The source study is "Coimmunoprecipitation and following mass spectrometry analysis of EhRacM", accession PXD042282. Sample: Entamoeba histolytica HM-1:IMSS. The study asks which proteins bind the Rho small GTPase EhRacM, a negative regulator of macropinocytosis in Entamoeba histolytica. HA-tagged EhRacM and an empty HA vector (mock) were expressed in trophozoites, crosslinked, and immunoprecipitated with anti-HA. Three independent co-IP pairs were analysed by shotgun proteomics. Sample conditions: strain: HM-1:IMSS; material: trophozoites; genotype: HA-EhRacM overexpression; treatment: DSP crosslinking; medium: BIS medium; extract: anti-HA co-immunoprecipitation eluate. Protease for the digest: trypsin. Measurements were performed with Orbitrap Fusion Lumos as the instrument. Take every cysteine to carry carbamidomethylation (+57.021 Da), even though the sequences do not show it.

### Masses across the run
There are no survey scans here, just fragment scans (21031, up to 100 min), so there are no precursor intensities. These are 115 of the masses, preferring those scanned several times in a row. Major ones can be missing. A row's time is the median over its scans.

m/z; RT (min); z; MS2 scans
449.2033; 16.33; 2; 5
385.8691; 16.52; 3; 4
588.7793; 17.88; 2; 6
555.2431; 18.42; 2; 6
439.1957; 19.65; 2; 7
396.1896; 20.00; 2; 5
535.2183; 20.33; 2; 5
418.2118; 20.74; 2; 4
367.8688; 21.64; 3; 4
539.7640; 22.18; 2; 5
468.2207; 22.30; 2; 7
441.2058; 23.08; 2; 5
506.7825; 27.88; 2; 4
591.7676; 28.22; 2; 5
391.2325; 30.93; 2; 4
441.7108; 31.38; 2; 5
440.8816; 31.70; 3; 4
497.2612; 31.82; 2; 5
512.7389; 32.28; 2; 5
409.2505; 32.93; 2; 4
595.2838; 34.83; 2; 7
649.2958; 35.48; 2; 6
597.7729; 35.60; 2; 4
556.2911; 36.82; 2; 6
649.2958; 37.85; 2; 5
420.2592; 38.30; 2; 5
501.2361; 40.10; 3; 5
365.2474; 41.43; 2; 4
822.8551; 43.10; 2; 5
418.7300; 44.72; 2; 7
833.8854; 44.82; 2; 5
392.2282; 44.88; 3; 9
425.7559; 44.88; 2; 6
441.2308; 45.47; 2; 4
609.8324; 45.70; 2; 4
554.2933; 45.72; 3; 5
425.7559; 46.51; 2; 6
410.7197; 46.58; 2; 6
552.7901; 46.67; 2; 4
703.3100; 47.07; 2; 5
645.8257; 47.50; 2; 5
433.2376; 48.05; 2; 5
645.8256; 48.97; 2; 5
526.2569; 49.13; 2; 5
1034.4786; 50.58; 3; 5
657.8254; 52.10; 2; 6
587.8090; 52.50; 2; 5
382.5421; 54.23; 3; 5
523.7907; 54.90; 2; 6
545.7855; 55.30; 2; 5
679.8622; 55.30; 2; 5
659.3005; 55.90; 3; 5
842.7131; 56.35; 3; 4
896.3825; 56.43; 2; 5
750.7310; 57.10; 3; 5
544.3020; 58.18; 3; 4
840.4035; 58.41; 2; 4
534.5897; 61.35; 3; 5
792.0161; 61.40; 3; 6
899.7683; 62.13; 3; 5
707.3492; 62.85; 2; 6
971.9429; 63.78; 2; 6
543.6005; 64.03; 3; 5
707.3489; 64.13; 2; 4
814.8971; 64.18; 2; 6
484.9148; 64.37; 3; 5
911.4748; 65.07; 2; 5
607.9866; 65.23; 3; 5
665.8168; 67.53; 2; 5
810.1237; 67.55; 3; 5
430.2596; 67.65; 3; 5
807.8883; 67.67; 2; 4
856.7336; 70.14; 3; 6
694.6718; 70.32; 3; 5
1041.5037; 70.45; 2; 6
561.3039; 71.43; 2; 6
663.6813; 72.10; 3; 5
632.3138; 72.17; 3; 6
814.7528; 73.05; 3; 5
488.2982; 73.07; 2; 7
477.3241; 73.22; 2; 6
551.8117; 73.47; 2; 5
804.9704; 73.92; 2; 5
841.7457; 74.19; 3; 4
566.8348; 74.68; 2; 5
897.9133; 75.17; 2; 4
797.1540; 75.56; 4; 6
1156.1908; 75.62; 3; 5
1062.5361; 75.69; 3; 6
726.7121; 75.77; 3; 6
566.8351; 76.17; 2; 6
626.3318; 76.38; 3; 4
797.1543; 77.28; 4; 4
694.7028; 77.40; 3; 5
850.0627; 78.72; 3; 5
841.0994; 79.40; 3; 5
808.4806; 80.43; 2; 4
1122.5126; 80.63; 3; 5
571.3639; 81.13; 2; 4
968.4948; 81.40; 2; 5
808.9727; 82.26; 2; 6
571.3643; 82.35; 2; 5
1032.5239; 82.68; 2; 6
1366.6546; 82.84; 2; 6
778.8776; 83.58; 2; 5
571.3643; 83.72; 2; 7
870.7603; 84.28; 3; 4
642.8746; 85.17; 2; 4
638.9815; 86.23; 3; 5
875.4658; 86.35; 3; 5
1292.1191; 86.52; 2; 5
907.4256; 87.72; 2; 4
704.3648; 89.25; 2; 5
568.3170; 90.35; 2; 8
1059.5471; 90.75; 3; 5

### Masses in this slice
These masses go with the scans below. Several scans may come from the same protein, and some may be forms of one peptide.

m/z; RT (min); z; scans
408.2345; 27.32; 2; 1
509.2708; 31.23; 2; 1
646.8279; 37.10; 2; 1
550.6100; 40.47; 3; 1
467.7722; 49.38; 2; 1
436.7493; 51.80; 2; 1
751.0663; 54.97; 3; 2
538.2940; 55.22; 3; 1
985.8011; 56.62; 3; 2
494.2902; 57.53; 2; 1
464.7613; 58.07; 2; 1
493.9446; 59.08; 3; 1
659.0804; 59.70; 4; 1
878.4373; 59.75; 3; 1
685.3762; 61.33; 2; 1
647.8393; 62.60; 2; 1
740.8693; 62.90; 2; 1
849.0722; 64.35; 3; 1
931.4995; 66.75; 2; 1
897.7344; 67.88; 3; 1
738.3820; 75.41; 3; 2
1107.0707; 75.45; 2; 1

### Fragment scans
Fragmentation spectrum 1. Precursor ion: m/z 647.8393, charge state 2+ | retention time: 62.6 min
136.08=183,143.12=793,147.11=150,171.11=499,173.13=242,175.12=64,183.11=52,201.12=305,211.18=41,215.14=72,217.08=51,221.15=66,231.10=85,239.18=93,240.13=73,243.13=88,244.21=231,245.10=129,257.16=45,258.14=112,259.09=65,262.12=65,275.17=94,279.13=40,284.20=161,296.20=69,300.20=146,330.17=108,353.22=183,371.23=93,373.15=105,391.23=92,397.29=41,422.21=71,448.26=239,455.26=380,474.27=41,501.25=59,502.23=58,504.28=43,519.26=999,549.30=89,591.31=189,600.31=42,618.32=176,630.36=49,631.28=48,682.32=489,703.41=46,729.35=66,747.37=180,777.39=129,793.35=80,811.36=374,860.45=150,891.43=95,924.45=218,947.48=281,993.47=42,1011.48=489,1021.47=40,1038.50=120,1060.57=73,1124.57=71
Candidates: {"GILSLEYPM(ox)QK": "99%"}
Marked peaks: {"147.11": "y1", "275.17": "y2", "422.21": "y3", "519.26": "y4", "682.32": "y5", "811.36": "y6", "924.45": "y7", "1011.48": "y8", "1124.57": "y9", "171.11": "b2", "284.20": "b3", "371.23": "b4", "257.16": "y2-H2O", "258.14": "y2-NH3", "455.26": "y4-CH4SO", "501.25": "y4-H2O", "502.23": "y4-NH3", "618.32": "y5-CH4SO", "747.37": "y6-CH4SO", "793.35": "y6-H2O", "860.45": "y7-CH4SO", "947.48": "y8-CH4SO", "993.47": "y8-H2O", "1060.57": "y9-CH4SO", "353.22": "b4-H2O", "143.12": "a2", "173.13": "LS-CO internal", "183.11": "LS-H2O internal", "201.12": "LS internal", "215.14": "LE-CO internal", "243.13": "LE internal", "245.10": "PM(ox) internal", "330.17": "SLE internal", "373.15": "PM(ox)Q internal", "136.08": "imm(Y)"}
Looks chimeric with: EEFNWSEVTR [z=2] - y1 175.12, b2 259.09, y4 504.28, y5 591.31, y6 777.39, y7 891.43, y8 1038.50

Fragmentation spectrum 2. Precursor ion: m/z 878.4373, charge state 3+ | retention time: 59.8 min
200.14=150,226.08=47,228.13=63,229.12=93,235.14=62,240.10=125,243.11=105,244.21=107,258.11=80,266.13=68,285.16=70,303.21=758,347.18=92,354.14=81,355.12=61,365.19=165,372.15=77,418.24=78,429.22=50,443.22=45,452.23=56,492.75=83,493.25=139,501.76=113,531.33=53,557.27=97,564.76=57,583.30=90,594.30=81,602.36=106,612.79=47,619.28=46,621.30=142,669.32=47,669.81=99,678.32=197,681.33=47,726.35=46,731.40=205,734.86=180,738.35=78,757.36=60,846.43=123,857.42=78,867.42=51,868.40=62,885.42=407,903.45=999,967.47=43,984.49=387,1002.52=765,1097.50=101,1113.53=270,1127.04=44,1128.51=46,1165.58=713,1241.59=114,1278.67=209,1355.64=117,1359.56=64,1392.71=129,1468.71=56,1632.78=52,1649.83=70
Candidates: {"NLHQTSGFVEQNLYVGDEAIDKR": "99%"}
Marked peaks: {"303.21": "y2", "418.24": "y3", "531.33": "y4", "602.36": "y5", "731.40": "y6", "846.43": "y7", "903.45": "y8", "452.23": "y8++", "1002.52": "y9", "501.76": "y9++", "1165.58": "y10", "583.30": "y10++", "1278.67": "y11", "1392.71": "y12", "1649.83": "y14", "228.13": "b2", "365.19": "b3", "493.25": "b4", "594.30": "b5", "681.33": "b6", "738.35": "b7", "885.42": "b8", "443.22": "b8++", "984.49": "b9", "492.75": "b9++", "1113.53": "b10", "557.27": "b10++", "1241.59": "b11", "621.30": "b11++", "1355.64": "b12", "678.32": "b12++", "1468.71": "b13", "734.86": "b13++", "1632.78": "y14-NH3", "347.18": "b3-H2O", "867.42": "b8-H2O", "868.40": "b8-NH3", "967.47": "b9-NH3", "612.79": "b11-NH3++", "669.32": "b12-H2O++", "669.81": "b12-NH3++", "726.35": "b13-NH3++", "857.42": "b15-NH3++", "200.14": "a2", "229.12": "VE internal", "240.10": "EQ-H2O internal", "243.11": "QN internal", "258.11": "EQ internal", "266.13": "HQ internal", "354.14": "EQN-H2O internal", "372.15": "EQN internal"}

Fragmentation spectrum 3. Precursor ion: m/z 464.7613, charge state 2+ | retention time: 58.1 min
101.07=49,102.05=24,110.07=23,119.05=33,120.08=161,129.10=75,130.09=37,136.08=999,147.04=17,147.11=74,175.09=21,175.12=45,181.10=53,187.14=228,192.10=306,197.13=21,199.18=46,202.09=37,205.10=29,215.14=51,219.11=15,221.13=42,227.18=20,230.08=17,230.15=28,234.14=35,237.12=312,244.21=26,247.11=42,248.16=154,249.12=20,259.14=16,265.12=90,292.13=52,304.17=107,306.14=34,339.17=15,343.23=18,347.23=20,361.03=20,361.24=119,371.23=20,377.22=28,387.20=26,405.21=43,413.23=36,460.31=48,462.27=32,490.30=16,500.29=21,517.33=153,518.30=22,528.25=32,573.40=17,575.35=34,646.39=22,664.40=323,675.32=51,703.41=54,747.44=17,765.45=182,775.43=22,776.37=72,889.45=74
Candidates: {"YTFGVLTK": "99%"}
Marked peaks: {"147.11": "y1", "248.16": "y2", "361.24": "y3", "460.31": "y4", "517.33": "y5", "664.40": "y6", "765.45": "y7", "265.12": "b2", "129.10": "y1-H2O", "130.09": "y1-NH3", "230.15": "y2-H2O", "343.23": "y3-H2O", "646.39": "y6-H2O", "747.44": "y7-H2O", "247.11": "b2-H2O", "237.12": "a2", "205.10": "FG internal", "221.13": "TF-CO internal", "249.12": "TF internal", "304.17": "FGV internal", "306.14": "TFG internal", "371.23": "GVLT internal", "405.21": "TFGV internal", "120.08": "imm(F)", "136.08": "imm(Y)"}
Looks chimeric with: TIYQLTFDTHR [z=3] - y1 175.12, b2 215.14, y3 413.23, y4 528.25, y5 675.32, y6 776.37, y7 889.45

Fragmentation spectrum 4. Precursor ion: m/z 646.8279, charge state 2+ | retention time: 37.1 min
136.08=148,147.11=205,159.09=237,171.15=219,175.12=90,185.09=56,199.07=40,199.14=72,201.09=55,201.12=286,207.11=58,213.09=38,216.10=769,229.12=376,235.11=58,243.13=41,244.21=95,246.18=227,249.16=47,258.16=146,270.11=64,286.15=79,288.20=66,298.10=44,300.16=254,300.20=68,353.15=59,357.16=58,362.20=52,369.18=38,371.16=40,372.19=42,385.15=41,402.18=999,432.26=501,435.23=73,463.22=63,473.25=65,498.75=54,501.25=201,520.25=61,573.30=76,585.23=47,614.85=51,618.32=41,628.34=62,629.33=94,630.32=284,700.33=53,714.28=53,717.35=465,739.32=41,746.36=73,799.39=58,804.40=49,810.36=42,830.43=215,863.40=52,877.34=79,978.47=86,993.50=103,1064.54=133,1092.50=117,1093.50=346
Candidates: {"VEAYISGPNNTK": "99%"}
Marked peaks: {"147.11": "y1", "362.20": "y3", "573.30": "y5", "630.32": "y6", "717.35": "y7", "830.43": "y8", "993.50": "y9", "1064.54": "y10", "229.12": "b2", "300.16": "b3", "463.22": "b4", "700.33": "y7-NH3", "799.39": "b8-H2O", "201.12": "a2", "435.23": "a4", "136.08": "imm(Y)"}

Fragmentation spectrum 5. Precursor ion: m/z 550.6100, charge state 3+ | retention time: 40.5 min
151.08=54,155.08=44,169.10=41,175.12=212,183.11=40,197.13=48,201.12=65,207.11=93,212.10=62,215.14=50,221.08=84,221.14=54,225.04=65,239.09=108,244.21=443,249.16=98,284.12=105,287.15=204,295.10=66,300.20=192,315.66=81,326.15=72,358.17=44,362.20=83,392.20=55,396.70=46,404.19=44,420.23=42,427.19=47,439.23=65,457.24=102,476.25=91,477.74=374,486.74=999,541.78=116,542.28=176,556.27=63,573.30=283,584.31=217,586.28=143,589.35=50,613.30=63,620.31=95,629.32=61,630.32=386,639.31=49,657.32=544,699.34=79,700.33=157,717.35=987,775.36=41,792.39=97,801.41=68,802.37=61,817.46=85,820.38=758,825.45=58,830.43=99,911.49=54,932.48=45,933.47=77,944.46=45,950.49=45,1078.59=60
Relative to scan 4, this peptide measures about 357.17 Da heavier. The peaks in common include scan 4's y3, y5, y6, y7 and y8. Moved by the same mass: that scan's b2 to 586.28 (b6 here), b3 to 657.32 (b7 here), b4 to 820.38 (b8 here).
Candidates: {"GGDKVEAYISGPNNTK": "99%"}
Marked peaks: {"362.20": "y3", "476.25": "y4", "573.30": "y5", "287.15": "y5++", "630.32": "y6", "315.66": "y6++", "717.35": "y7", "830.43": "y8", "358.17": "b4", "457.24": "b5", "586.28": "b6", "657.32": "b7", "820.38": "b8", "933.47": "b9", "556.27": "y5-NH3", "613.30": "y6-NH3", "699.34": "y7-H2O", "700.33": "y7-NH3", "439.23": "b5-H2O", "639.31": "b7-H2O", "802.37": "b8-H2O", "629.32": "a7", "792.39": "a8", "155.08": "GP internal", "183.11": "IS-H2O internal", "201.12": "IS internal", "212.10": "PN internal", "326.15": "PNN internal", "427.19": "PNNT internal"}

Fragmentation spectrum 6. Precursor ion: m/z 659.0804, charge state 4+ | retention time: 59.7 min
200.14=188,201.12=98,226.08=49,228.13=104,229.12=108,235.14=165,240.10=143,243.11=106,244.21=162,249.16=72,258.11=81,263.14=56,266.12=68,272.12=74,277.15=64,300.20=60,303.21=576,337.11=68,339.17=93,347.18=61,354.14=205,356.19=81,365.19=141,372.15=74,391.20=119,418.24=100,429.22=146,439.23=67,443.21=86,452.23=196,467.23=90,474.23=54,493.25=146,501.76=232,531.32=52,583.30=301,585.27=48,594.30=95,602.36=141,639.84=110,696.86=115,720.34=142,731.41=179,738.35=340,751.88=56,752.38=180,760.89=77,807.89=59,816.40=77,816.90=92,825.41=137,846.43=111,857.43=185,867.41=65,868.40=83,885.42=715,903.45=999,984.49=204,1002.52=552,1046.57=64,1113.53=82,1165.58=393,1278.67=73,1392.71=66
Same neutral mass as scan 2, in a different charge state and at about the same time. Shared peaks include scan 2's y8, y8++, y9, y9++, y10, y10++, y11 and y12.
Candidates: {"NLHQTSGFVEQNLYVGDEAIDKR": "99%"}
Marked peaks: {"303.21": "y2", "418.24": "y3", "531.32": "y4", "602.36": "y5", "731.41": "y6", "846.43": "y7", "903.45": "y8", "452.23": "y8++", "1002.52": "y9", "501.76": "y9++", "1165.58": "y10", "583.30": "y10++", "1278.67": "y11", "639.84": "y11++", "1392.71": "y12", "696.86": "y12++", "760.89": "y13++", "825.41": "y14++", "228.13": "b2", "365.19": "b3", "493.25": "b4", "594.30": "b5", "738.35": "b7", "885.42": "b8", "443.21": "b8++", "984.49": "b9", "1113.53": "b10", "751.88": "y13-H2O++", "752.38": "y13-NH3++", "816.90": "y14-NH3++", "347.18": "b3-H2O", "720.34": "b7-H2O", "867.41": "b8-H2O", "868.40": "b8-NH3", "807.89": "b14-NH3++", "200.14": "a2", "857.43": "a8", "201.12": "VE-CO internal", "229.12": "VE internal", "235.14": "YV-CO internal", "240.10": "EQ-H2O internal", "243.11": "QN internal", "249.16": "LY-CO internal", "258.11": "EQ internal", "263.14": "YV internal", "266.12": "HQ internal", "272.12": "VGD internal", "277.15": "LY internal", "354.14": "EQN-H2O internal", "356.19": "QNL internal", "372.15": "EQN internal", "391.20": "NLY internal"}

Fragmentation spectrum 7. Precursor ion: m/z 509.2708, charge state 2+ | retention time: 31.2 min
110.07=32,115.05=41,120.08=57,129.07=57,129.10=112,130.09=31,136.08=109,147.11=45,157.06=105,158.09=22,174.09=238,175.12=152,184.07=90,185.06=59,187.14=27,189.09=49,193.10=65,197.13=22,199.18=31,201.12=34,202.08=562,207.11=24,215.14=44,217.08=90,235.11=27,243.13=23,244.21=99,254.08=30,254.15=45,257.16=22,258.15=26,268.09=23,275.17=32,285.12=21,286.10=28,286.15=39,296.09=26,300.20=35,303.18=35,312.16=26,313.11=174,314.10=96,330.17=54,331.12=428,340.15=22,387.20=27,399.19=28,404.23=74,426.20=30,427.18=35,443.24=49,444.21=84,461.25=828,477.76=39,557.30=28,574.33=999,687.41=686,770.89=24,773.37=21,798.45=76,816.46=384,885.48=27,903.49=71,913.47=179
Candidates: {"NSEIIGTQR": "99%"}
Marked peaks: {"175.12": "y1", "303.18": "y2", "404.23": "y3", "461.25": "y4", "574.33": "y5", "687.41": "y6", "816.46": "y7", "903.49": "y8", "202.08": "b2", "331.12": "b3", "444.21": "b4", "158.09": "y1-NH3", "286.15": "y2-NH3", "387.20": "y3-NH3", "443.24": "y4-H2O", "557.30": "y5-NH3", "798.45": "y7-H2O", "885.48": "y8-H2O", "184.07": "b2-H2O", "185.06": "b2-NH3", "313.11": "b3-H2O", "314.10": "b3-NH3", "427.18": "b4-NH3", "174.09": "a2", "189.09": "SE-CO internal", "215.14": "EI-CO internal", "217.08": "SE internal", "243.13": "EI internal", "312.16": "SEI-H2O internal", "330.17": "SEI internal"}

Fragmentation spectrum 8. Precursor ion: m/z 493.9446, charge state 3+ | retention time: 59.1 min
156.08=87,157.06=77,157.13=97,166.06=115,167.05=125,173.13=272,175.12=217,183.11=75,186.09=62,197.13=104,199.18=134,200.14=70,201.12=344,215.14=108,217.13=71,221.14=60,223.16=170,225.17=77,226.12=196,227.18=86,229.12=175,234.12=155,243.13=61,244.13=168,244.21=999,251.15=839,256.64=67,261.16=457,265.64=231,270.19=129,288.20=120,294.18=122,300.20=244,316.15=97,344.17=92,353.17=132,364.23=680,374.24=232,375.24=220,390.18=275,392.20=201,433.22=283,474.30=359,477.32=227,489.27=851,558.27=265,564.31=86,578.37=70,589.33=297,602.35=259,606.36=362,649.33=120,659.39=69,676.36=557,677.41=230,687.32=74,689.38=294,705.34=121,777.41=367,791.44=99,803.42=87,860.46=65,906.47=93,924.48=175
Candidates: {"LHILEANSLDLNK": "99%"}
Marked peaks: {"261.16": "y2", "374.24": "y3", "489.27": "y4", "602.35": "y5", "689.38": "y6", "803.42": "y7", "251.15": "b2", "364.23": "b3", "477.32": "b4", "606.36": "b5", "791.44": "b7", "244.13": "y2-NH3", "659.39": "b6-H2O", "860.46": "b8-H2O", "223.16": "a2", "578.37": "a5", "316.15": "SLD internal"}

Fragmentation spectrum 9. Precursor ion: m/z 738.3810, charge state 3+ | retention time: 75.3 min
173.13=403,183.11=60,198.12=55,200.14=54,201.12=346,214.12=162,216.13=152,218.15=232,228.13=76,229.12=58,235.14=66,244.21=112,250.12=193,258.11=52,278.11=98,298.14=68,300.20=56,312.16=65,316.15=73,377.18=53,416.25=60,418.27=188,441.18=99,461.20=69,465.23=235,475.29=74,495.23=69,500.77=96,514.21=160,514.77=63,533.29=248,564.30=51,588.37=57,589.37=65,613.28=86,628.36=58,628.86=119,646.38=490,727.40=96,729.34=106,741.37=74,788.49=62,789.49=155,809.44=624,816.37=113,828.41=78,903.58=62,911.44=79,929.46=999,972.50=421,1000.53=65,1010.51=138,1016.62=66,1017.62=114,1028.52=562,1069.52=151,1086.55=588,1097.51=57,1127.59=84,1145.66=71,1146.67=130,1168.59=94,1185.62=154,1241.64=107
Candidates: {"LSSKPVDSDVVNYYLDSIAK": "99%"}
Marked peaks: {"218.15": "y2", "418.27": "y4", "533.29": "y5", "646.38": "y6", "809.44": "y7", "972.50": "y8", "1086.55": "y9", "1185.62": "y10", "201.12": "b2", "416.25": "b4", "727.40": "b7", "929.46": "b9", "465.23": "b9++", "1028.52": "b10", "514.77": "b10++", "1127.59": "b11", "564.30": "b11++", "1241.64": "b12", "200.14": "y2-H2O", "628.36": "y6-H2O", "1069.52": "y9-NH3", "1168.59": "y10-NH3", "183.11": "b2-H2O", "911.44": "b9-H2O", "1010.51": "b10-H2O", "173.13": "a2", "1000.53": "a10", "198.12": "SK-H2O internal", "214.12": "VN internal", "216.13": "SK internal", "229.12": "LD internal", "250.12": "NY-CO internal", "278.11": "NY internal", "298.14": "LDS-H2O internal", "312.16": "PVD internal", "316.15": "LDS internal", "377.18": "VNY internal", "441.18": "NYY internal", "514.21": "PVDSD internal", "613.28": "PVDSDV internal"}

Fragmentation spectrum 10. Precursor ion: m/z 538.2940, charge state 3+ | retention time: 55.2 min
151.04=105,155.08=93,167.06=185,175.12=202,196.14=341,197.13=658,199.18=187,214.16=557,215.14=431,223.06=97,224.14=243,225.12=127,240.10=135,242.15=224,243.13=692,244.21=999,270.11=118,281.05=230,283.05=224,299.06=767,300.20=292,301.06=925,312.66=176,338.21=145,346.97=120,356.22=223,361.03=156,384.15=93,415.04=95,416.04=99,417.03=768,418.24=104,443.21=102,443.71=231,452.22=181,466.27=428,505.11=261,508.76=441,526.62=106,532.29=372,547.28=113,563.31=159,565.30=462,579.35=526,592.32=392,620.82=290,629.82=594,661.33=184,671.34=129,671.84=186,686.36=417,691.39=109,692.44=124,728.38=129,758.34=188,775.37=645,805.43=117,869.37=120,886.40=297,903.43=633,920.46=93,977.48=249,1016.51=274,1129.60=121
Candidates: {"QIIELLQNNERDK": "99%"}
Marked peaks: {"418.24": "y3", "547.28": "y4", "661.33": "y5", "775.37": "y6", "903.43": "y7", "452.22": "y7++", "1016.51": "y8", "508.76": "y8++", "1129.60": "y9", "565.30": "y9++", "629.82": "y10++", "686.36": "y11++", "242.15": "b2", "758.34": "y6-NH3", "886.40": "y7-NH3", "443.21": "y7-H2O++", "443.71": "y7-NH3++", "620.82": "y10-H2O++", "224.14": "b2-H2O", "225.12": "b2-NH3", "338.21": "b3-NH3", "466.27": "b4-H2O", "579.35": "b5-H2O", "692.44": "b6-H2O", "214.16": "a2", "532.29": "precursor-H2O+++", "215.14": "IE-CO internal", "243.13": "IE internal", "356.22": "IIE internal"}

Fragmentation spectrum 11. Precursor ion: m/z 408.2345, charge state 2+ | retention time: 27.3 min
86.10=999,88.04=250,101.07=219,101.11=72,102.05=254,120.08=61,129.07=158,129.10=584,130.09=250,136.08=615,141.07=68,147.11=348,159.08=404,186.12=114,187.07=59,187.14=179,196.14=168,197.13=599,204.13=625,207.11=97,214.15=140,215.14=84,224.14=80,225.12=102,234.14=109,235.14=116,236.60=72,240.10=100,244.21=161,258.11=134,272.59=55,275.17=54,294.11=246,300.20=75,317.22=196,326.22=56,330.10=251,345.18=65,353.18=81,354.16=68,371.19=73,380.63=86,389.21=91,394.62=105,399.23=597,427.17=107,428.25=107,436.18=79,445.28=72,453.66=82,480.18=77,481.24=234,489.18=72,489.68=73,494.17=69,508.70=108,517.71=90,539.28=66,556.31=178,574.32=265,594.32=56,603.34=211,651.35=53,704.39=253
Candidates: {"QIEQIGK": "99%"}
Marked peaks: {"147.11": "y1", "204.13": "y2", "317.22": "y3", "445.28": "y4", "574.32": "y5", "371.19": "b3", "129.10": "y1-H2O", "130.09": "y1-NH3", "186.12": "y2-H2O", "428.25": "y4-NH3", "556.31": "y5-H2O", "224.14": "b2-H2O", "225.12": "b2-NH3", "353.18": "b3-H2O", "354.16": "b3-NH3", "481.24": "b4-H2O", "594.32": "b5-H2O", "651.35": "b6-H2O", "101.07": "a1", "214.15": "a2", "399.23": "precursor-H2O++", "240.10": "EQ-H2O internal", "258.11": "EQ internal", "86.10": "imm(L/I)", "101.11": "imm(K)", "102.05": "imm(E)"}

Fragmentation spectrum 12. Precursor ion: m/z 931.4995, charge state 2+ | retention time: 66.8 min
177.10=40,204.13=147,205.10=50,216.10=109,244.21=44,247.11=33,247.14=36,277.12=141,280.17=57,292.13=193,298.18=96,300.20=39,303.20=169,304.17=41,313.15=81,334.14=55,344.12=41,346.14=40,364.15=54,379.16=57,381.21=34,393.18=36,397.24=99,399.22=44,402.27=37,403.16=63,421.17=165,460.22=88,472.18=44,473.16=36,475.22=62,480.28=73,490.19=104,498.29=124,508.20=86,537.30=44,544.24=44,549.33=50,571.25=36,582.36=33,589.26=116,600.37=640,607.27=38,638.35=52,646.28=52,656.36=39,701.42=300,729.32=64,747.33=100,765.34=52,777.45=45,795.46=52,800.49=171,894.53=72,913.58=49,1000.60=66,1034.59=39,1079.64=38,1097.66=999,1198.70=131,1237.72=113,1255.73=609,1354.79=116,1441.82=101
Candidates: {"SGFESVGTPSIVTPTVVGK": "99%"}
Marked peaks: {"204.13": "y2", "303.20": "y3", "402.27": "y4", "600.37": "y6", "701.42": "y7", "800.49": "y8", "913.58": "y9", "1000.60": "y10", "1097.66": "y11", "549.33": "y11++", "1198.70": "y12", "1255.73": "y13", "1354.79": "y14", "1441.82": "y15", "292.13": "b3", "421.17": "b4", "508.20": "b5", "607.27": "b6", "765.34": "b8", "582.36": "y6-H2O", "1079.64": "y11-H2O", "1237.72": "y13-H2O", "403.16": "b4-H2O", "490.19": "b5-H2O", "589.26": "b6-H2O", "646.28": "b7-H2O", "747.33": "b8-H2O", "393.18": "a4", "177.10": "GF-CO internal", "205.10": "GF internal", "277.12": "FE internal", "280.17": "PSI-H2O internal", "298.18": "PSI internal", "334.14": "GFE internal", "346.14": "FES-H2O internal", "364.15": "FES internal", "397.24": "PSIV internal", "399.22": "TPSI internal", "498.29": "PSIVT internal"}

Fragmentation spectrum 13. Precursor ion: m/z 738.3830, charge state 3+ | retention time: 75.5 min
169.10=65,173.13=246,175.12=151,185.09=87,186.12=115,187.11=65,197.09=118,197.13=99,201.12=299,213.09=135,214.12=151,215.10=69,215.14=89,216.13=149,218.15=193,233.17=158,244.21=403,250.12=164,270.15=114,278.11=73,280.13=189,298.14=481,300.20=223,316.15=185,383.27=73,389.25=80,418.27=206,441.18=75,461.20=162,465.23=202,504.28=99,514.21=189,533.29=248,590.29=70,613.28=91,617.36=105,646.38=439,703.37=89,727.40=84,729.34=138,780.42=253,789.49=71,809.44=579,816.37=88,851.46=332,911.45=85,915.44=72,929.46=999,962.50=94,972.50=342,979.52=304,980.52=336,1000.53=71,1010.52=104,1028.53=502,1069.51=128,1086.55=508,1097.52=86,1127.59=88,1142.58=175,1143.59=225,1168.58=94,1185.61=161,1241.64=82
Same precursor as scan 9 and at about the same time. The peaks in common include that scan's y2, y4, y5, y6, y7, y8, y9 and y10.
Candidates: {"LSSKPVDSDVVNYYLDSIAK": "99%"}
Marked peaks: {"218.15": "y2", "418.27": "y4", "533.29": "y5", "646.38": "y6", "809.44": "y7", "972.50": "y8", "1086.55": "y9", "1185.61": "y10", "201.12": "b2", "727.40": "b7", "929.46": "b9", "465.23": "b9++", "1028.53": "b10", "1127.59": "b11", "1241.64": "b12", "1069.51": "y9-NH3", "1168.58": "y10-NH3", "270.15": "b3-H2O", "911.45": "b9-H2O", "1010.52": "b10-H2O", "173.13": "a2", "1000.53": "a10", "186.12": "VN-CO internal", "187.11": "VD-CO internal", "197.13": "PV internal", "214.12": "VN internal", "215.10": "VD internal", "216.13": "SK internal", "250.12": "NY-CO internal", "278.11": "NY internal", "298.14": "LDS-H2O internal", "316.15": "LDS internal", "441.18": "NYY internal", "514.21": "PVDSD internal", "613.28": "PVDSDV internal"}

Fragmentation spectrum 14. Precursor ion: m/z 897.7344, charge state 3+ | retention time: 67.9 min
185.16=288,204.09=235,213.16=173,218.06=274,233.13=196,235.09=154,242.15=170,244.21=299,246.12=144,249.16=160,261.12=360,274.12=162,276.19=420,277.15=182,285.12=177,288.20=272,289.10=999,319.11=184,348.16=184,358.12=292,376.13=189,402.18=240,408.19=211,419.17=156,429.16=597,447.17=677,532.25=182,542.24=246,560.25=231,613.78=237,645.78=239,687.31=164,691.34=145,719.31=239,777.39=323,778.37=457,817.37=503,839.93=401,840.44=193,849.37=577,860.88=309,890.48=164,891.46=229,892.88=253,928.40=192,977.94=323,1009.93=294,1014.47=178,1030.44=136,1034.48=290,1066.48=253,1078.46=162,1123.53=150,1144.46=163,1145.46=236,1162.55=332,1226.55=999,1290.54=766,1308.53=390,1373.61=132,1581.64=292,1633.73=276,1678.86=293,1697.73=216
Candidates: {"SACGAILYASPYFPDHTEM(ox)M(ox)ELR": "99%"}
Marked peaks: {"288.20": "y2", "1078.46": "y8", "1290.54": "y10", "645.78": "y10++", "719.31": "y11++", "1697.73": "y13", "849.37": "y13++", "892.88": "y14++", "928.40": "y15++", "1009.93": "y16++", "1066.48": "y17++", "319.11": "b3", "376.13": "b4", "447.17": "b5", "560.25": "b6", "1014.47": "y8-CH4SO", "1226.55": "y10-CH4SO", "613.78": "y10-CH4SO++", "1373.61": "y11-CH4SO", "687.31": "y11-CH4SO++", "1633.73": "y13-CH4SO", "817.37": "y13-CH4SO++", "860.88": "y14-CH4SO++", "977.94": "y16-CH4SO++", "1034.48": "y17-CH4SO++", "358.12": "b4-H2O", "429.16": "b5-H2O", "542.24": "b6-H2O", "532.25": "a6", "242.15": "GAI internal", "289.10": "ACG internal", "348.16": "SPY internal", "402.18": "CGAI internal", "408.19": "PYF internal"}

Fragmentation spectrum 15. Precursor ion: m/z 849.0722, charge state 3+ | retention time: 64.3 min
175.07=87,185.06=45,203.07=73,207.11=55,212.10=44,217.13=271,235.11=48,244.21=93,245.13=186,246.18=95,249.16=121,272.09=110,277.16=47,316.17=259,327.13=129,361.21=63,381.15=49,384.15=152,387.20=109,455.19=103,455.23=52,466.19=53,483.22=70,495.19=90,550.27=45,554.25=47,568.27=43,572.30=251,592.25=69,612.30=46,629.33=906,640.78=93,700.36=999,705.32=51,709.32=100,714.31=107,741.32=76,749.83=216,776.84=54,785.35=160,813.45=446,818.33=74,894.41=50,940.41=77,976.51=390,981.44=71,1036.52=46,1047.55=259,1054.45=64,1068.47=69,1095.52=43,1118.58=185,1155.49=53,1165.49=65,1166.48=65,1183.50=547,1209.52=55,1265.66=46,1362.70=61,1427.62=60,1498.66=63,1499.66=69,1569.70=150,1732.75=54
Candidates: {"DSSGQTINHGGEPFAAYIAGPNDVK": "99%"}
Marked peaks: {"246.18": "y2", "361.21": "y3", "572.30": "y5", "629.33": "y6", "700.36": "y7", "813.45": "y8", "976.51": "y9", "1047.55": "y10", "1118.58": "y11", "1362.70": "y13", "203.07": "b2", "940.41": "b9", "1054.45": "b11", "1183.50": "b12", "592.25": "b12++", "640.78": "b13++", "1427.62": "b14", "714.31": "b14++", "1498.66": "b15", "749.83": "b15++", "1569.70": "b16", "785.35": "b16++", "1732.75": "b17", "612.30": "y6-NH3", "185.06": "b2-H2O", "272.09": "b3-H2O", "1165.49": "b12-H2O", "741.32": "b15-NH3++", "776.84": "b16-NH3++", "175.07": "a2", "1155.49": "a12", "207.11": "AY-CO internal", "212.10": "PN internal", "217.13": "PF-CO internal", "235.11": "AY internal", "245.13": "PF internal", "249.16": "YI-CO internal", "277.16": "YI internal", "316.17": "PFA internal", "327.13": "PND internal", "381.15": "HGGE internal", "384.15": "GPND internal", "387.20": "PFAA internal", "550.27": "PFAAY internal", "1166.48": "b12-H2O M+1", "1499.66": "b15 M+1"}

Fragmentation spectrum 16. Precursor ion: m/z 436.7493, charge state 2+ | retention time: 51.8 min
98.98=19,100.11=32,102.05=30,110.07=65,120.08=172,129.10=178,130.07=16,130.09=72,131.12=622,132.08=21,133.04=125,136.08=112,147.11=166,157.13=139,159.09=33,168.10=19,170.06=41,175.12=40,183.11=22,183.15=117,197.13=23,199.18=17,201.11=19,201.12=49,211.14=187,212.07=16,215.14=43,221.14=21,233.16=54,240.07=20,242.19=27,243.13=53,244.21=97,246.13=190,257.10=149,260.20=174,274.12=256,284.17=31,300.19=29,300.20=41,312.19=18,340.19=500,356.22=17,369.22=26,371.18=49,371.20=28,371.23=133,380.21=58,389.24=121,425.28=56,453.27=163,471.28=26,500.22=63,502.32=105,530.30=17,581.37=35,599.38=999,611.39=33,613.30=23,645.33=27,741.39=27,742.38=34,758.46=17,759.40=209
Candidates: {"ICPLELK": "99%"}
Marked peaks: {"147.11": "y1", "260.20": "y2", "389.24": "y3", "502.32": "y4", "599.38": "y5", "300.19": "y5++", "759.40": "y6", "380.21": "y6++", "274.12": "b2", "371.18": "b3", "613.30": "b5", "129.10": "y1-H2O", "130.09": "y1-NH3", "242.19": "y2-H2O", "371.23": "y3-H2O", "581.37": "y5-H2O", "741.39": "y6-H2O", "742.38": "y6-NH3", "371.20": "y6-H2O++", "246.13": "a2", "183.15": "PL-CO internal", "211.14": "PL internal", "215.14": "LE-CO internal", "243.13": "LE internal", "340.19": "PLE internal", "356.22": "LEL internal", "453.27": "PLEL internal", "500.22": "CPLE internal", "102.05": "imm(E)", "133.04": "imm(C(cam))"}

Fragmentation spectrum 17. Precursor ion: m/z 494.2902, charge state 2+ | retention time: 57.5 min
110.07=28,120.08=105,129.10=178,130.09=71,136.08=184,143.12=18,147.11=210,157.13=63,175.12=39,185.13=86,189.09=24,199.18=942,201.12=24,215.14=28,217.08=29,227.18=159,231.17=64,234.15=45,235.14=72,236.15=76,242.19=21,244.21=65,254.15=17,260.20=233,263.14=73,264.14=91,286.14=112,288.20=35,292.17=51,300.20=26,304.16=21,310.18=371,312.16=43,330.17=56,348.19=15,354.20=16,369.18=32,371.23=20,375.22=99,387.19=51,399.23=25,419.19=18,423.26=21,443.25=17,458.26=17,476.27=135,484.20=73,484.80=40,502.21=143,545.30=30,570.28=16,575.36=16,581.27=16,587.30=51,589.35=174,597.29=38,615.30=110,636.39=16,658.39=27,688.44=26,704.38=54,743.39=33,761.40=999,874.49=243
Candidates: {"IIGDITDLK": "99%"}
Marked peaks: {"147.11": "y1", "260.20": "y2", "375.22": "y3", "476.27": "y4", "589.35": "y5", "704.38": "y6", "761.40": "y7", "874.49": "y8", "227.18": "b2", "399.23": "b4", "129.10": "y1-H2O", "130.09": "y1-NH3", "242.19": "y2-H2O", "458.26": "y4-H2O", "743.39": "y7-H2O", "199.18": "a2", "371.23": "a4", "189.09": "TD-CO internal", "215.14": "IT internal", "217.08": "TD internal", "286.14": "IGD internal", "312.16": "DIT-H2O internal", "330.17": "DIT internal", "387.19": "GDIT internal", "443.25": "ITDL internal"}

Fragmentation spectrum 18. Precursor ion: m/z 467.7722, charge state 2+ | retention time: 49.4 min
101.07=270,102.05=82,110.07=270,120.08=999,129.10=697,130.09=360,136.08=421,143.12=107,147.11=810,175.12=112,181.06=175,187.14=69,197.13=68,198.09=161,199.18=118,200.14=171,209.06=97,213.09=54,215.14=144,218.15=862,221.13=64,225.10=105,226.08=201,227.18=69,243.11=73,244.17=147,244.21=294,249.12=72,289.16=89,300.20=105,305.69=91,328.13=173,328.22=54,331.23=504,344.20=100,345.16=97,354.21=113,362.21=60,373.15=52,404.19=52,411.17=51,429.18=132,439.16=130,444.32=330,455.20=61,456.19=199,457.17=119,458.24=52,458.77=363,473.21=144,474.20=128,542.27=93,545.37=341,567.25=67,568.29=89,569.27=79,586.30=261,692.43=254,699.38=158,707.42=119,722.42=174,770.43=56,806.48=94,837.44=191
Candidates: {"QNFTIIAK": "99%"}
Marked peaks: {"147.11": "y1", "218.15": "y2", "331.23": "y3", "444.32": "y4", "545.37": "y5", "692.43": "y6", "806.48": "y7", "243.11": "b2", "129.10": "y1-H2O", "130.09": "y1-NH3", "200.14": "y2-H2O", "225.10": "b2-H2O", "226.08": "b2-NH3", "373.15": "b3-NH3", "473.21": "b4-H2O", "474.20": "b4-NH3", "586.30": "b5-H2O", "699.38": "b6-H2O", "770.43": "b7-H2O", "101.07": "a1", "458.77": "precursor-H2O++", "187.14": "TI-CO internal", "197.13": "TI-H2O internal", "199.18": "II-CO internal", "215.14": "TI internal", "221.13": "FT-CO internal", "227.18": "II internal", "249.12": "FT internal", "328.22": "TII internal", "344.20": "FTI-H2O internal", "362.21": "FTI internal", "120.08": "imm(F)"}

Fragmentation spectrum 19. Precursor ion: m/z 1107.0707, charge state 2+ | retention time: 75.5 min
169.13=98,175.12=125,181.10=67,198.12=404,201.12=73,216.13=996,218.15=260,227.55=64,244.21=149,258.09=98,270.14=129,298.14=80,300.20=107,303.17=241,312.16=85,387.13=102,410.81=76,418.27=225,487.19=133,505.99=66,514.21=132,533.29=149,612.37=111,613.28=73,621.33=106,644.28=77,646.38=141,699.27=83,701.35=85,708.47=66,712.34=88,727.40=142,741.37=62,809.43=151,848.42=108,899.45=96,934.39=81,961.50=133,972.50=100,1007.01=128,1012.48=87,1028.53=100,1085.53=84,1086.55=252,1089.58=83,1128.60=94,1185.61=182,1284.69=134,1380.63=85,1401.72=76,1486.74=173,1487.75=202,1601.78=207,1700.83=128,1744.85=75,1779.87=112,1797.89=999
Same neutral mass as scan 13, at another charge and at about the same time. Recurring here: scan 13's y2, y4, y5, y6, y7, y8, y9 and y10.
Candidates: {"LSSKPVDSDVVNYYLDSIAK": "99%"}
Marked peaks: {"218.15": "y2", "418.27": "y4", "533.29": "y5", "646.38": "y6", "809.43": "y7", "972.50": "y8", "1086.55": "y9", "1185.61": "y10", "1284.69": "y11", "1486.74": "y13", "1601.78": "y14", "1700.83": "y15", "1797.89": "y16", "899.45": "y16++", "1007.01": "y18++", "201.12": "b2", "612.37": "b6", "727.40": "b7", "1028.53": "b10", "621.33": "b12++", "1779.87": "y16-H2O", "270.14": "b3-H2O", "198.12": "SK-H2O internal", "216.13": "SK internal", "303.17": "SSK internal", "312.16": "PVD internal", "514.21": "PVDSD internal", "613.28": "PVDSDV internal", "1487.75": "y13 M+1"}

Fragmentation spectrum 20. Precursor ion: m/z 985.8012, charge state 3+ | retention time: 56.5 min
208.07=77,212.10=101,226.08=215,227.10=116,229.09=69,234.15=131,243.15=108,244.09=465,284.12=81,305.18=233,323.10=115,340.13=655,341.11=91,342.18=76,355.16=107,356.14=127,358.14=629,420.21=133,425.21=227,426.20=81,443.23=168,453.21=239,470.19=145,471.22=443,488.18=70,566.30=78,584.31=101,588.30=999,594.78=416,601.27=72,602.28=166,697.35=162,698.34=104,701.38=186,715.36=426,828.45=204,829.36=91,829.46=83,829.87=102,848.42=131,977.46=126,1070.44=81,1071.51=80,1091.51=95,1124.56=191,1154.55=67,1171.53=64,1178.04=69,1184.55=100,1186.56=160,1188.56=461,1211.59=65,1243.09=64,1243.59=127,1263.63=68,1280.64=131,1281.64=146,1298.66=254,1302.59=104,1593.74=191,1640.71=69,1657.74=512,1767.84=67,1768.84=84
Candidates: {"ENNLITEENKLPEENPNEM(ox)LPADASK": "99%"}
Marked peaks: {"234.15": "y2", "305.18": "y3", "420.21": "y4", "588.30": "y6", "701.38": "y7", "848.42": "y8", "977.46": "y9", "1091.51": "y10", "1188.56": "y11", "594.78": "y11++", "1302.59": "y12", "1657.74": "y15", "1071.51": "y19++", "1186.56": "y21++", "1243.09": "y22++", "244.09": "b2", "358.14": "b3", "471.22": "b4", "584.31": "b5", "1298.66": "b11", "1767.84": "b15", "1184.55": "b20++", "1124.56": "y11-CH4SO", "1171.53": "y11-NH3", "1593.74": "y15-CH4SO", "1640.71": "y15-NH3", "1154.55": "y21-CH4SO++", "1178.04": "y21-NH3++", "226.08": "b2-H2O", "340.13": "b3-H2O", "341.11": "b3-NH3", "453.21": "b4-H2O", "566.30": "b5-H2O", "1280.64": "b11-H2O", "1281.64": "b11-NH3", "443.23": "a4", "212.10": "NP internal", "227.10": "PE internal", "229.09": "NN internal", "243.15": "NK internal", "284.12": "PAD internal", "342.18": "NNL internal", "355.16": "PADA internal", "356.14": "PEE internal", "470.19": "PEEN internal", "488.18": "PNEM(ox) internal", "601.27": "PNEM(ox)L internal", "1243.59": "y22++ M+1", "1768.84": "b15 M+1"}

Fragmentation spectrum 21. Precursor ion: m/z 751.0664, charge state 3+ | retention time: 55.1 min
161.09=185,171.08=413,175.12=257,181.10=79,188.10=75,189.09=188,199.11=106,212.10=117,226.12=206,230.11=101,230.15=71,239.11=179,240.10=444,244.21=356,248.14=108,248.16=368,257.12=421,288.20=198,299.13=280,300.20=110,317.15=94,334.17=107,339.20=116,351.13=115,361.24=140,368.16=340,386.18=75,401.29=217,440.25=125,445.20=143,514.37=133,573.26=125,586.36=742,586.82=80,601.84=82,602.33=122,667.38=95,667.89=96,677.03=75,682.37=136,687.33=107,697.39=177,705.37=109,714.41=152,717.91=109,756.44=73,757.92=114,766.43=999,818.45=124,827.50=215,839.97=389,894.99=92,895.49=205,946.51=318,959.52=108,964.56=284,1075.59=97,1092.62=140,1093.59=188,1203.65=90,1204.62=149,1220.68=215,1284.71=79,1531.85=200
Candidates: {"STQQQFPTIQQHIQPQITK": "99%"}
Marked peaks: {"248.16": "y2", "361.24": "y3", "586.36": "y5", "714.41": "y6", "827.50": "y7", "964.56": "y8", "1092.62": "y9", "1220.68": "y10", "667.38": "y11++", "717.91": "y12++", "1531.85": "y13", "766.43": "y13++", "839.97": "y14++", "189.09": "b2", "317.15": "b3", "445.20": "b4", "573.26": "b5", "230.15": "y2-H2O", "697.39": "y6-NH3", "1075.59": "y9-NH3", "1203.65": "y10-NH3", "601.84": "y10-H2O++", "602.33": "y10-NH3++", "757.92": "y13-NH3++", "894.99": "y15-H2O++", "895.49": "y15-NH3++", "959.52": "y16-NH3++", "171.08": "b2-H2O", "299.13": "b3-H2O", "161.09": "a2", "181.10": "PT-H2O internal", "199.11": "PT internal", "212.10": "TQ-H2O internal", "226.12": "QP internal", "230.11": "TQ internal", "257.12": "QQ internal", "339.20": "IQP internal", "440.25": "PTIQ internal", "705.37": "PTIQQH internal", "667.89": "y11++ M+1"}

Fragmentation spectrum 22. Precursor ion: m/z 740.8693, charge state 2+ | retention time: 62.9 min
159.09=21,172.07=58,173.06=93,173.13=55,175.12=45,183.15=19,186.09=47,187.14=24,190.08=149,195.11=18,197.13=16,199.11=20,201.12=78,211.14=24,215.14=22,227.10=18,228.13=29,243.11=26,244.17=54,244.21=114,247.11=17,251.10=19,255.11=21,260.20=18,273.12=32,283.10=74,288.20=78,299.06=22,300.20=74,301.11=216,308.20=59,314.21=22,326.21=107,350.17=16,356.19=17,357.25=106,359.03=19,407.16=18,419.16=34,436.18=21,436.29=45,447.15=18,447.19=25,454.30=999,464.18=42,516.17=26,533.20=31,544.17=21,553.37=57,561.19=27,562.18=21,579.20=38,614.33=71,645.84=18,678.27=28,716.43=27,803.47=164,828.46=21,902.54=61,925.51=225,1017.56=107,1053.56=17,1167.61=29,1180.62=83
Candidates: {"N(deam)GQYDVSYVPPIK": "95%"}
Marked peaks: {"260.20": "y2", "357.25": "y3", "454.30": "y4", "553.37": "y5", "716.43": "y6", "803.47": "y7", "902.54": "y8", "1017.56": "y9", "1180.62": "y10", "173.06": "b2", "301.11": "b3", "464.18": "b4", "579.20": "b5", "678.27": "b6", "436.29": "y4-H2O", "645.84": "y11-H2O++", "283.10": "b3-H2O", "447.15": "b4-NH3", "561.19": "b5-H2O", "562.18": "b5-NH3", "273.12": "a3", "436.18": "a4", "183.15": "PI-CO internal", "186.09": "GQ internal", "195.11": "PP internal", "197.13": "VP internal", "211.14": "PI internal", "251.10": "SY internal", "308.20": "PPI internal", "350.17": "VSY internal", "407.16": "QYD internal"}

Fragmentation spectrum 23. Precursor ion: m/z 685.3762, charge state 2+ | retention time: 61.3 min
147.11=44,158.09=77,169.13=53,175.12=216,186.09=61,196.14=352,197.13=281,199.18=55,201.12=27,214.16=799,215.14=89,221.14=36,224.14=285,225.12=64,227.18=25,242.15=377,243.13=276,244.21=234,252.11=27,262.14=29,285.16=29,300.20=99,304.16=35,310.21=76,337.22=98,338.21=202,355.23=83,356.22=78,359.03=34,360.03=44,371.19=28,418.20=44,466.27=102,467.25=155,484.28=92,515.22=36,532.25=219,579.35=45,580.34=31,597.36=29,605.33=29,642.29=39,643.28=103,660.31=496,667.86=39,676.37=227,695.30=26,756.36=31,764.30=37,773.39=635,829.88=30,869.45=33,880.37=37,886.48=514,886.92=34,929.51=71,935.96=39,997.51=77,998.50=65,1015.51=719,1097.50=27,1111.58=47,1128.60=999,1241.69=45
Compared with scan 10, the neutral mass is about 243.12 Da lighter. The peaks in common include that scan's b2. Moved by the same mass: that scan's y3 to 175.12 (y1 here), y4 to 304.16 (y2 here), y5 to 418.20 (y3 here), y6 to 532.25 (y4 here), y7 to 660.31 (y5 here).
Candidates: {"QIIELLQNNER": "99%"}
Marked peaks: {"175.12": "y1", "304.16": "y2", "418.20": "y3", "532.25": "y4", "660.31": "y5", "773.39": "y6", "886.48": "y7", "1015.51": "y8", "1128.60": "y9", "1241.69": "y10", "242.15": "b2", "355.23": "b3", "484.28": "b4", "597.36": "b5", "158.09": "y1-NH3", "515.22": "y4-NH3", "642.29": "y5-H2O", "643.28": "y5-NH3", "756.36": "y6-NH3", "869.45": "y7-NH3", "997.51": "y8-H2O", "998.50": "y8-NH3", "1111.58": "y9-NH3", "224.14": "b2-H2O", "225.12": "b2-NH3", "337.22": "b3-H2O", "338.21": "b3-NH3", "466.27": "b4-H2O", "467.25": "b4-NH3", "579.35": "b5-H2O", "580.34": "b5-NH3", "214.16": "a2", "676.37": "precursor-H2O++", "199.18": "II-CO internal", "215.14": "IE-CO internal", "227.18": "II internal", "243.13": "IE internal", "356.22": "IIE internal"}

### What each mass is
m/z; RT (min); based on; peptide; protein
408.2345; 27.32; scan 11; QIEQIGK; Actin, putative (C4M0P2)
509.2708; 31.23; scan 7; NSEIIGTQR; Actin, putative (C4M0P2)
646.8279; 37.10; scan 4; VEAYISGPNNTK; Actin, putative (C4M0P2)
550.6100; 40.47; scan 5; GGDKVEAYISGPNNTK; Actin, putative (C4M0P2)
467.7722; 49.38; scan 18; QNFTIIAK; Actin, putative (C4M0P2)
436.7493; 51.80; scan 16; ICPLELK; Actin, putative (C4M0P2)
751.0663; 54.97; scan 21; STQQQFPTIQQHIQPQITK; Actin, putative (C4M0P2)
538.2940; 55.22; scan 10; QIIELLQNNERDK; Actin, putative (C4M0P2)
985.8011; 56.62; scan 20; ENNLITEENKLPEENPNEM(ox)LPADASK; Actin, putative (C4M0P2)
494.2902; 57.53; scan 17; IIGDITDLK; Actin, putative (C4M0P2)
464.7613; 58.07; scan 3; YTFGVLTK; Actin, putative (C4M0P2)
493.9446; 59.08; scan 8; LHILEANSLDLNK; Actin, putative (C4M0P2)
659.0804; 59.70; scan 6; NLHQTSGFVEQNLYVGDEAIDKR; Actin, putative (C4M0P2)
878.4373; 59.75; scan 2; NLHQTSGFVEQNLYVGDEAIDKR; Actin, putative (C4M0P2)
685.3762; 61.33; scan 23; QIIELLQNNER; Actin, putative (C4M0P2)
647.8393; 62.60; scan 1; GILSLEYPM(ox)QK; Actin, putative (C4M0P2)
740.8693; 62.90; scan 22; N(deam)GQYDVSYVPPIK; Actin, putative (C4M0P2)
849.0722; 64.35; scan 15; DSSGQTINHGGEPFAAYIAGPNDVK; Actin, putative (C4M0P2)
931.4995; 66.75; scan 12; SGFESVGTPSIVTPTVVGK; Actin, putative (C4M0P2)
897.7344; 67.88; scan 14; SACGAILYASPYFPDHTEM(ox)M(ox)ELR; Actin, putative (C4M0P2)
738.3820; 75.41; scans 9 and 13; LSSKPVDSDVVNYYLDSIAK; Actin, putative (C4M0P2)
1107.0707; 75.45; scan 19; LSSKPVDSDVVNYYLDSIAK; Actin, putative (C4M0P2)

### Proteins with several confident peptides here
- Scans 1, 2, 3, 4, 5, 6, 7, 8, 9, 10, 11, 12, 13, 14, 15, 16, 17, 18, 19, 20, 21, 22 and 23: 20 peptides of Actin, putative (EHI_008780, C4M0P2). These scans cover residues 41-53, 84-122, 151-196, 211-218, 227-242, 277-296, 313-367, 393-411 and 435-487 of its 763 residues.